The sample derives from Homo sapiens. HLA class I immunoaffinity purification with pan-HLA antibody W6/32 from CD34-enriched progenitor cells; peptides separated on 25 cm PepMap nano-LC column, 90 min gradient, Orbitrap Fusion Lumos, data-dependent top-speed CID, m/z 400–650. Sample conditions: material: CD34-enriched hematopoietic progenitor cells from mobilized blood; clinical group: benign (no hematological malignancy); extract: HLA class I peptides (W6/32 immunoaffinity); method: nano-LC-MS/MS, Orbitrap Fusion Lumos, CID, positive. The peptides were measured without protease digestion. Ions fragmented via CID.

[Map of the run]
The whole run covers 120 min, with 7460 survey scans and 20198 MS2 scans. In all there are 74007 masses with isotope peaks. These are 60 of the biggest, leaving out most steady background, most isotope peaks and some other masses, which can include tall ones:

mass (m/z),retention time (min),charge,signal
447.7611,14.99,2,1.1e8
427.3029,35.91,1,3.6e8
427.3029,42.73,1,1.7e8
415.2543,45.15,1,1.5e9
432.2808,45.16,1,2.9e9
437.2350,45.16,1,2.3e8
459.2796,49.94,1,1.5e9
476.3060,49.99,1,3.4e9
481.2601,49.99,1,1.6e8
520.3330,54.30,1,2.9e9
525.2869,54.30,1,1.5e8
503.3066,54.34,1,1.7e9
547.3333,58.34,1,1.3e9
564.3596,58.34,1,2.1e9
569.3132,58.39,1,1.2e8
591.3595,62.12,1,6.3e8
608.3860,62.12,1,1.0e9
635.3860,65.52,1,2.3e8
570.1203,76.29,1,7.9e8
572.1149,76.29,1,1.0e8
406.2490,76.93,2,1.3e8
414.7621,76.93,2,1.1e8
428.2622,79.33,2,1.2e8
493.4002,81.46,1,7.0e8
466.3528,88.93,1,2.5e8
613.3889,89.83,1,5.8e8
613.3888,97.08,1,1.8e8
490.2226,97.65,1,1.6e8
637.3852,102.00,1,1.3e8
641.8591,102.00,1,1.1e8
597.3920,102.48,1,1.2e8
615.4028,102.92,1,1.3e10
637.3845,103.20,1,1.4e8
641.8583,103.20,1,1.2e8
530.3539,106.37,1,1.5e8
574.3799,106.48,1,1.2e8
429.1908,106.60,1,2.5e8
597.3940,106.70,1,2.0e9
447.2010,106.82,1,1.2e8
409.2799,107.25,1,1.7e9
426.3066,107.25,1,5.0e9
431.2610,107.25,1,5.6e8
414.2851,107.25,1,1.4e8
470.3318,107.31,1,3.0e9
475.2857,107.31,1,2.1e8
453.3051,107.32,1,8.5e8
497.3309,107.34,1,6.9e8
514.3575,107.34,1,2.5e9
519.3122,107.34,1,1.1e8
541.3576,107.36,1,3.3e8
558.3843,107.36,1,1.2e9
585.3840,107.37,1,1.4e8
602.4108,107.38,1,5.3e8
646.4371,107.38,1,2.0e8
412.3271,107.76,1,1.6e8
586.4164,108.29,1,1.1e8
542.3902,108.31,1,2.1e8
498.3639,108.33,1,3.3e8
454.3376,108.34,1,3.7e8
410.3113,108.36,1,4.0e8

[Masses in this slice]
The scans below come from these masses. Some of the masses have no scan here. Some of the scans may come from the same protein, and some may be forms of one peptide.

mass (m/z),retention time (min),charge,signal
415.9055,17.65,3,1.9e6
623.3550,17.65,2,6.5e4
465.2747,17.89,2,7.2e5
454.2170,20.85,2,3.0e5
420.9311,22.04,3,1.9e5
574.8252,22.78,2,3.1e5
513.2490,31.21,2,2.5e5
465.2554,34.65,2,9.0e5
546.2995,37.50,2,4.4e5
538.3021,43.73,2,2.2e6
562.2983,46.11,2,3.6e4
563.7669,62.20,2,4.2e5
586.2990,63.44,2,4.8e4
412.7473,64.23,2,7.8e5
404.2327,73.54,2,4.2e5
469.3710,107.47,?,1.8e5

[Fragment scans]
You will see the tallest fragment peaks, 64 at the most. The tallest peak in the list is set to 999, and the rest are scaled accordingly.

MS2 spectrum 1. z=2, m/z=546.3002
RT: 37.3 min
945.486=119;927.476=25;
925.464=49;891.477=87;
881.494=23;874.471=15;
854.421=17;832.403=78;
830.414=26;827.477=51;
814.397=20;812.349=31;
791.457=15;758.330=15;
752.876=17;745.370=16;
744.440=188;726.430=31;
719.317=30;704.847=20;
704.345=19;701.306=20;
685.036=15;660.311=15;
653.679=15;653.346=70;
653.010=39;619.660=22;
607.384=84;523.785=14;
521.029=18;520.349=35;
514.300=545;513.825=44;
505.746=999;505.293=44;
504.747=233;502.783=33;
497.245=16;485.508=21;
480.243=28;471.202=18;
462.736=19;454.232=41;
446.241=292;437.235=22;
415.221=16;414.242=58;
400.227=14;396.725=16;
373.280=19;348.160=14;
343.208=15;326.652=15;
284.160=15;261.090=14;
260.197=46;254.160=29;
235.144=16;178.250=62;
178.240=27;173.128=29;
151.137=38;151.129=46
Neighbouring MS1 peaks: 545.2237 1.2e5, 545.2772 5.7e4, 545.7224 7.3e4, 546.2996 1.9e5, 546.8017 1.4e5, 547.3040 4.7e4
Match: SLM[Oxidation]HSFILK 99%
From: Dynein light chain roadblock-type 1 (DYNLRB1, Q9NP97)
Peak annotations: {"y2": 260.197, "y3": 373.280, "y4": 520.349, "y5": 607.384, "y6": 744.440, "y7": 891.477, "y7²⁺": 446.241, "y8²⁺": 502.783, "b3": 348.160, "b6": 719.317, "b7": 832.403, "b8": 945.486, "y6-H2O": 726.430, "y7-CH4SO": 827.477, "y7-CH4SO²⁺": 414.242, "y7-H2O²⁺": 437.235, "b3-CH4SO": 284.160, "b6-H2O": 701.306, "b7-H2O": 814.397, "b8-H2O": 927.476, "a2": 173.128, "parent-CH4SO²⁺": 514.300}

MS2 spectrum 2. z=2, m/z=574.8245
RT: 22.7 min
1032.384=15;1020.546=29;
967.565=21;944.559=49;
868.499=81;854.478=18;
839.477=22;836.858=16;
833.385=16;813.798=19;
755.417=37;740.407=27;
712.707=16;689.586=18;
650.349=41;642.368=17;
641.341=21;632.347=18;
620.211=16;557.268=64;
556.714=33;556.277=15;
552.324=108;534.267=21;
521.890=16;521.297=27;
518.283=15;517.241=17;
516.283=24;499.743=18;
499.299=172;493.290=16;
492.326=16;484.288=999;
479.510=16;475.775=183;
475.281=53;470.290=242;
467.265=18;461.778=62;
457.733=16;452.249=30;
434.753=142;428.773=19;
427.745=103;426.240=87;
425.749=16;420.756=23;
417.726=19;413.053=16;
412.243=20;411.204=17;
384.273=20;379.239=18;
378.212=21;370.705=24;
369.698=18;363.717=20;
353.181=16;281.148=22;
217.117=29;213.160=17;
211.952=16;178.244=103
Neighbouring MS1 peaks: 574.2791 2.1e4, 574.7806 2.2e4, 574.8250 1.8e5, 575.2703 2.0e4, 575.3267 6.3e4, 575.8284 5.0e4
Match: KVRDQQLVY 99%
From: Anaphase-promoting complex subunit 2 (ANAPC2, Q9UJX6)
Peak annotations: {"y2": 281.148, "y5": 650.349, "y8": 1020.546, "b3": 384.273, "b4": 499.299, "b6": 755.417, "b6²⁺": 378.212, "b7": 868.499, "b7²⁺": 434.753, "b8": 967.565, "b8²⁺": 484.288, "b6-NH3²⁺": 369.698, "b7-H2O²⁺": 425.749, "b7-NH3²⁺": 426.240, "b8-H2O²⁺": 475.281, "b8-NH3²⁺": 475.775, "internal-LV": 213.160}

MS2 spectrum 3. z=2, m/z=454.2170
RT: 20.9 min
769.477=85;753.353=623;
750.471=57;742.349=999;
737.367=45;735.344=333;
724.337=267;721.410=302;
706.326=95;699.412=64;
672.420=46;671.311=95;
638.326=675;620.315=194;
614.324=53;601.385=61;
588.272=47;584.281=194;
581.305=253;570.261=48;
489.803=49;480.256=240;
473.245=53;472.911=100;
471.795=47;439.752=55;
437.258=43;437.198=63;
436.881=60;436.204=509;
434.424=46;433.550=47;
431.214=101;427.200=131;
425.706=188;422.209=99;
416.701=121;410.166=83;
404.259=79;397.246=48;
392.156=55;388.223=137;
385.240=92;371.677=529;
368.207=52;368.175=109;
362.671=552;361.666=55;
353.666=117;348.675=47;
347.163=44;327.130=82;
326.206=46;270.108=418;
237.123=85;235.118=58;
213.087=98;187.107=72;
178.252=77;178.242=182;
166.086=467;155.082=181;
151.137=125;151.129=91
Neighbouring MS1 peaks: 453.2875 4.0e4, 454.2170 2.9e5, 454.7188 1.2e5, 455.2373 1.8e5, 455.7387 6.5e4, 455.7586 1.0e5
Match: GPDGTRSAF 99%
From: F-box only protein 38 (FBXO38, Q6PIJ6)
Peak annotations: {"y1": 166.086, "y2": 237.123, "y4": 480.256, "y5": 581.305, "y6": 638.326, "y7": 753.353, "y8²⁺": 425.706, "b2": 155.082, "b3": 270.108, "b4": 327.130, "b6": 584.281, "b7": 671.311, "b8": 742.349, "b8²⁺": 371.677, "y6-H2O": 620.315, "y7-H2O": 735.344, "y7-H2O²⁺": 368.175, "y8-H2O²⁺": 416.701, "b5-H2O": 410.166, "b8-H2O": 724.337, "b8-H2O²⁺": 362.671, "internal-PD": 213.087}

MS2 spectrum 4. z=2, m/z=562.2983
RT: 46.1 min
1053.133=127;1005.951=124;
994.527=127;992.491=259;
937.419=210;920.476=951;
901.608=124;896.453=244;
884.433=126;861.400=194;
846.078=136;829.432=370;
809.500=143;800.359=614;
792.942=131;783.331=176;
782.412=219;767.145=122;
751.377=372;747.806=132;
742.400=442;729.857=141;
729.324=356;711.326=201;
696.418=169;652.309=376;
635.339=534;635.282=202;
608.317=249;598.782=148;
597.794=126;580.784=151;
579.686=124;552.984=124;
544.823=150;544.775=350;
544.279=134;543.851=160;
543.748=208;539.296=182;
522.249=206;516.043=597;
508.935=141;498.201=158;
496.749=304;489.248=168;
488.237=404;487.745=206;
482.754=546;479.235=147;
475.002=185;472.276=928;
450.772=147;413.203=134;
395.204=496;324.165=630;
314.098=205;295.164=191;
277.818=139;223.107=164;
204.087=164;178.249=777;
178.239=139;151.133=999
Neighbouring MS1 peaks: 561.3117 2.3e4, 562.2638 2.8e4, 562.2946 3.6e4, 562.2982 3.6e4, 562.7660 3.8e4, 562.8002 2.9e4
Match: QRGFVPGSYL 50%
From: Proline-serine-threonine phosphatase-interacting protein 1 (PSTPIP1, O43586), if the peptide is right
Peak annotations: {"y2": 295.164, "y6": 635.339, "y7": 782.412, "b7": 742.400, "b8": 829.432, "b9": 992.491, "b9²⁺": 496.749, "b9-H2O²⁺": 487.745, "b9-NH3²⁺": 488.237}

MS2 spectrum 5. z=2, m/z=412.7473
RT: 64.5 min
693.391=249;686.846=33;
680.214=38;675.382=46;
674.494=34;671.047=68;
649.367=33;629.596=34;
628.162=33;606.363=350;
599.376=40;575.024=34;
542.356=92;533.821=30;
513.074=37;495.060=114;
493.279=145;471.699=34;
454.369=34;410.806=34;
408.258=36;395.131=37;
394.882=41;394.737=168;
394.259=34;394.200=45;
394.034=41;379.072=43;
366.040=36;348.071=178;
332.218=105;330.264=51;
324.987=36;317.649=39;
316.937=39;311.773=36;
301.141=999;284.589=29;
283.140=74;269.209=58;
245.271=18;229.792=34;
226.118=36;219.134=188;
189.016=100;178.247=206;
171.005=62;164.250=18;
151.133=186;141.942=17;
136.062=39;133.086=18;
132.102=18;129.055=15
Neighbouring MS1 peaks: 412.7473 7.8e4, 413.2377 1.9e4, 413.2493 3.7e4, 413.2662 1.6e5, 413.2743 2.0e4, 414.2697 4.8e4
Match: GPAGPILSL 95%
From: MKI67 FHA domain-interacting nucleolar phosphoprotein (NIFK, Q9BYG3)
Peak annotations: {"y1": 132.102, "y2": 219.134, "y3": 332.218, "y5": 542.356, "y6": 599.376, "b3": 226.118, "b4": 283.140, "b6": 493.279, "b7": 606.363, "b8": 693.391, "b8-H2O": 675.382}

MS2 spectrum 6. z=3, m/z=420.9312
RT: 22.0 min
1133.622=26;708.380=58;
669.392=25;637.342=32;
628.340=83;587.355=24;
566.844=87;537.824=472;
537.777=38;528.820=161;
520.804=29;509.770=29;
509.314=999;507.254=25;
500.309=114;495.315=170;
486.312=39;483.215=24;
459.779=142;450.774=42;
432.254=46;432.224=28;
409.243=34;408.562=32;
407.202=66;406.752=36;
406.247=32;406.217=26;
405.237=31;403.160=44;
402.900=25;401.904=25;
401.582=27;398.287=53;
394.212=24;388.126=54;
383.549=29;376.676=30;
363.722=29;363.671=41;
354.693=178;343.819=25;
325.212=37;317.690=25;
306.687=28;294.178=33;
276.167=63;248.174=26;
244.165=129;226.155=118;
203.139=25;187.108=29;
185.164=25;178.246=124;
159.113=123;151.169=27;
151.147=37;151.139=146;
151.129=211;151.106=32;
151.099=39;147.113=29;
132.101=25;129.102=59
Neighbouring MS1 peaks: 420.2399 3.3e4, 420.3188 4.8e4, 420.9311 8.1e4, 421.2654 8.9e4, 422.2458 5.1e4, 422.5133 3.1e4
Match: RIKPPGPTAVPK 99%
From: Sex comb on midleg-like protein 2 (SCML2, Q9UQR0)
Peak annotations: {"y1": 147.113, "y2": 244.165, "y6²⁺": 306.687, "y7": 669.392, "y9²⁺": 432.254, "b3": 398.287, "b4²⁺": 248.174, "b6²⁺": 325.212, "b9²⁺": 459.779, "b10²⁺": 509.314, "y1-H2O": 129.102, "y2-H2O": 226.155, "b9-H2O²⁺": 450.774, "b10-H2O²⁺": 500.309}

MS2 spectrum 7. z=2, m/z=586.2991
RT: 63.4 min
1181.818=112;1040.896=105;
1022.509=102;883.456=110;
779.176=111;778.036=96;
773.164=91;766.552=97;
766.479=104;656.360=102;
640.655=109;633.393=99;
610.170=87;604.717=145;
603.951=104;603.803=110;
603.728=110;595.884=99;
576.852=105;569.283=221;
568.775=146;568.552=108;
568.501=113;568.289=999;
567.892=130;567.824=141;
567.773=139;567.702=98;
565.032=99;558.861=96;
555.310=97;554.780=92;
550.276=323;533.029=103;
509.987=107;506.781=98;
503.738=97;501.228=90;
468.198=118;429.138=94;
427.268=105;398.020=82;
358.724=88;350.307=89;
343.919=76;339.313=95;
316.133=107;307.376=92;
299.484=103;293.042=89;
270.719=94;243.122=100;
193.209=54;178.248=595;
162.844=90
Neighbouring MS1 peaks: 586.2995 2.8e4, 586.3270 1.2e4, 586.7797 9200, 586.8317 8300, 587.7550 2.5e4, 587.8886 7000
Match: none found

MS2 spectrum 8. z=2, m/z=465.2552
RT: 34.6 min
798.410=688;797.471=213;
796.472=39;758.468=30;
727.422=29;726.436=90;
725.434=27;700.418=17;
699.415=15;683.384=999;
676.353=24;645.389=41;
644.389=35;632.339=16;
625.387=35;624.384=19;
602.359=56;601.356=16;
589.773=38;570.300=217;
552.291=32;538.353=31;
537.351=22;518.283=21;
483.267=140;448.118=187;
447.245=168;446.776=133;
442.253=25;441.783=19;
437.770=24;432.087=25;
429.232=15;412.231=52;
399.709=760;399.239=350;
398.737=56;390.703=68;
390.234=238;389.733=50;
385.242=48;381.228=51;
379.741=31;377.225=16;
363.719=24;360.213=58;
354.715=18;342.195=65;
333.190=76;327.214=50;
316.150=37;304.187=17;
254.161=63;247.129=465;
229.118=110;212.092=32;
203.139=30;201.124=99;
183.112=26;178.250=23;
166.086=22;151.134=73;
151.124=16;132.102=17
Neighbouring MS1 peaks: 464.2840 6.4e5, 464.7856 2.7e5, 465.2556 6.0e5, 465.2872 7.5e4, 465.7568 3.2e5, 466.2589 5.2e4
Match: RPSAASIDL 99%
From: PML-RARA-regulated adapter molecule 1 (PRAM1, Q96QH2)
Peak annotations: {"y1": 132.102, "y2": 247.129, "y3": 360.213, "y4": 447.245, "y5": 518.283, "y7": 676.353, "b2": 254.161, "b4": 412.231, "b5": 483.267, "b6": 570.300, "b7": 683.384, "b7²⁺": 342.195, "b8": 798.410, "b8²⁺": 399.709, "y2-H2O": 229.118, "y4-H2O": 429.232, "b6-H2O": 552.291, "b7-H2O²⁺": 333.190, "b8-H2O²⁺": 390.703, "internal-SI-H2O": 183.112, "internal-SI": 201.124, "internal-SID": 316.150}

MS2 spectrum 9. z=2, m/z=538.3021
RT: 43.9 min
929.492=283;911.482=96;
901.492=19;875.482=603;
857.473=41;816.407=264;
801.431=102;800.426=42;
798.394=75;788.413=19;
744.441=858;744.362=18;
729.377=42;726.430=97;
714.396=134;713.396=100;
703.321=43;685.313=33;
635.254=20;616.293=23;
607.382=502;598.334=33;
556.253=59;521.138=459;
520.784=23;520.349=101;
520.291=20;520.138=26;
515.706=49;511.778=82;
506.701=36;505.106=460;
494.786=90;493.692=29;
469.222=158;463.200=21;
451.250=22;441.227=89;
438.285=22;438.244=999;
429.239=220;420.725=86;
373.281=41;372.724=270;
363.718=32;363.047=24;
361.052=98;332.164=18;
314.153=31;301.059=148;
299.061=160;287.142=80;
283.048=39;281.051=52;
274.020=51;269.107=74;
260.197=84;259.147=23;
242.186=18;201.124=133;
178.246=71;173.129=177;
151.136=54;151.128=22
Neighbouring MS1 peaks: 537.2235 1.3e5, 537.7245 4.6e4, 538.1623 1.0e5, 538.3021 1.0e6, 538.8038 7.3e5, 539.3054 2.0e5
Relative to scan 1, this peptide measures about 16.00 Da lighter. Shared peaks include that scan's y2, y3, y4, y5 and y6. Moved by the same mass: that scan's b3 to 332.164, b6 to 703.321, b7 to 816.407, b8 to 929.492, y7 to 875.482.
Match: SLMHSFILK 99%
From: Dynein light chain roadblock-type 1 (DYNLRB1, Q9NP97)
Peak annotations: {"y2": 260.197, "y3": 373.281, "y4": 520.349, "y5": 607.382, "y6": 744.441, "y6²⁺": 372.724, "y7": 875.482, "y7²⁺": 438.244, "y8²⁺": 494.786, "b2": 201.124, "b3": 332.164, "b4": 469.222, "b5": 556.253, "b6": 703.321, "b7": 816.407, "b8": 929.492, "y2-H2O": 242.186, "y6-H2O": 726.430, "y6-H2O²⁺": 363.718, "y7-H2O": 857.473, "y7-H2O²⁺": 429.239, "b3-H2O": 314.153, "b6-H2O": 685.313, "b7-H2O": 798.394, "b8-H2O": 911.482, "a2": 173.129, "a4": 441.227, "a7": 788.413, "a8": 901.492, "internal-MH": 269.107}

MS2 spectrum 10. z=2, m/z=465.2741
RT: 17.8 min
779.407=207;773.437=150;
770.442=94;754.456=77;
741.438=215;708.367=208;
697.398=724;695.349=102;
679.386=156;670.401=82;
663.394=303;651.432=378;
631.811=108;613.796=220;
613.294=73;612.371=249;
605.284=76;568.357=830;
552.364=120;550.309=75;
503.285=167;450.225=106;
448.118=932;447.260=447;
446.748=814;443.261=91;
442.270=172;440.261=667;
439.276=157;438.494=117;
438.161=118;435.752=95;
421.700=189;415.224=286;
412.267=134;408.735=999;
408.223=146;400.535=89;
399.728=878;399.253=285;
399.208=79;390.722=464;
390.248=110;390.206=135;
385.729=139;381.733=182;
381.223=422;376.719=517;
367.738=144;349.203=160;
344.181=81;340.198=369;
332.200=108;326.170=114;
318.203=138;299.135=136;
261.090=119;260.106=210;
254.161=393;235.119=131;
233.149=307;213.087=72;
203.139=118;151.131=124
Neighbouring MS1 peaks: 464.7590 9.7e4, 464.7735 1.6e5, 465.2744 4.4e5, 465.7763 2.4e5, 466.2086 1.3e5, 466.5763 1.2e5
Match: RPSVKETL 99%
From: Mis18-binding protein 1 (MIS18BP1, Q6P0N0)
Peak annotations: {"y2": 233.149, "y7": 773.437, "b2": 254.161, "b4": 440.261, "b5": 568.357, "b6": 697.398, "b6²⁺": 349.203, "b7²⁺": 399.728, "y3-H2O": 344.181, "b6-H2O": 679.386, "b6-H2O²⁺": 340.198, "b7-H2O²⁺": 390.722, "a4": 412.267}

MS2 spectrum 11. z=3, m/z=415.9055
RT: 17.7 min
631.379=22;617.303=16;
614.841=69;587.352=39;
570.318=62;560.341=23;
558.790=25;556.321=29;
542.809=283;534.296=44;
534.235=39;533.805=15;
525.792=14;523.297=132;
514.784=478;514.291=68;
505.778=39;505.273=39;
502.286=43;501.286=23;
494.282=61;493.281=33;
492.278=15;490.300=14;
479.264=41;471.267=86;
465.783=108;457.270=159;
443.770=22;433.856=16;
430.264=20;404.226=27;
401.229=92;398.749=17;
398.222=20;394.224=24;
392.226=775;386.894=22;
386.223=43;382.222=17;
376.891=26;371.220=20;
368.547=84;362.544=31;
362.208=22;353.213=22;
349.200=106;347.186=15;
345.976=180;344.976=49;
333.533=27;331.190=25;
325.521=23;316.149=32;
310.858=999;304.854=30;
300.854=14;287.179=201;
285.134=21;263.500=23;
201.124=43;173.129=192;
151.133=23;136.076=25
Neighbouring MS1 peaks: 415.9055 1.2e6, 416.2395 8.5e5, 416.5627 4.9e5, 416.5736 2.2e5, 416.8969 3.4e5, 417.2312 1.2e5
Match: SIDLRRTRSAA 99%
From: PML-RARA-regulated adapter molecule 1 (PRAM1, Q96QH2)
Peak annotations: {"y4": 404.226, "y5": 505.273, "y6²⁺": 331.190, "y8²⁺": 465.783, "y8³⁺": 310.858, "y9²⁺": 523.297, "y9³⁺": 349.200, "y10³⁺": 386.894, "b2": 201.124, "b3": 316.149, "b6²⁺": 371.220, "y8-NH3²⁺": 457.270, "y9-H2O²⁺": 514.291, "y9-NH3²⁺": 514.784, "b10-NH3²⁺": 570.318, "a2": 173.129, "internal-RTRS": 501.286}

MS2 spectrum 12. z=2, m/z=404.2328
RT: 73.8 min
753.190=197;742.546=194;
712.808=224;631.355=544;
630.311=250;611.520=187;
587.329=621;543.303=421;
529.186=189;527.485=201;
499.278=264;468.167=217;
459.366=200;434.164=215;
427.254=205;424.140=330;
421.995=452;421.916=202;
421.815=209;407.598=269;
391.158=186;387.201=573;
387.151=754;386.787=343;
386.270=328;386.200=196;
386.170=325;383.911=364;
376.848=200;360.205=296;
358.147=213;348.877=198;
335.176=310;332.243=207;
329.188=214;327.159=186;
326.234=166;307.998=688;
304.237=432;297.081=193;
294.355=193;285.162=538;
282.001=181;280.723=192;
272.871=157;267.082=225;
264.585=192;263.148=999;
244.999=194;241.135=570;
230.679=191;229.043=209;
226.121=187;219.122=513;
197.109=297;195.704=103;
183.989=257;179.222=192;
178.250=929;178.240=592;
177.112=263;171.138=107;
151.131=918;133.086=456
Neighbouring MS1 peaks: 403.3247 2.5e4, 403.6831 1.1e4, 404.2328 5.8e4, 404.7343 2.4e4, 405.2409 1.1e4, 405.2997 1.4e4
Match: unidentified

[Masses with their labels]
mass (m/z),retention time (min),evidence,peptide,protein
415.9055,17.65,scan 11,SIDLRRTRSAA,PRAM1
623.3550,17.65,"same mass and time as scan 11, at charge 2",SIDLRRTRSAA,PRAM1
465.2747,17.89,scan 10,RPSVKETL,MIS18BP1
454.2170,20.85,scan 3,GPDGTRSAF,FBXO38
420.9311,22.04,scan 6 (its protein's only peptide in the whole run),RIKPPGPTAVPK,SCML2 (rests on one peptide)
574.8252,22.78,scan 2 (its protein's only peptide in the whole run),KVRDQQLVY,ANAPC2 (rests on one peptide)
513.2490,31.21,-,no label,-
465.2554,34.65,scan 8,RPSAASIDL,PRAM1
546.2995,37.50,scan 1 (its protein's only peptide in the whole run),SLM[Oxidation]HSFILK,DYNLRB1 (rests on one peptide)
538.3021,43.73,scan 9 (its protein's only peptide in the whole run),SLMHSFILK,DYNLRB1 (rests on one peptide)
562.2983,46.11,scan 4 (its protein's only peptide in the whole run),QRGFVPGSYL (uncertain),"PSTPIP1, if the peptide is right (rests on one peptide)"
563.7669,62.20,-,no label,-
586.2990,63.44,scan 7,no label,-
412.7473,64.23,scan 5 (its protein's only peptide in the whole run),GPAGPILSL,NIFK (rests on one peptide)
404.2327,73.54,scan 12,no label,-
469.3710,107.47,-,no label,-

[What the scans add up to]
- Scans 8 and 11: 2 peptides of PML-RARA-regulated adapter molecule 1 (PRAM1, Q96QH2). These scans cover residues 471-486 of its 670 residues.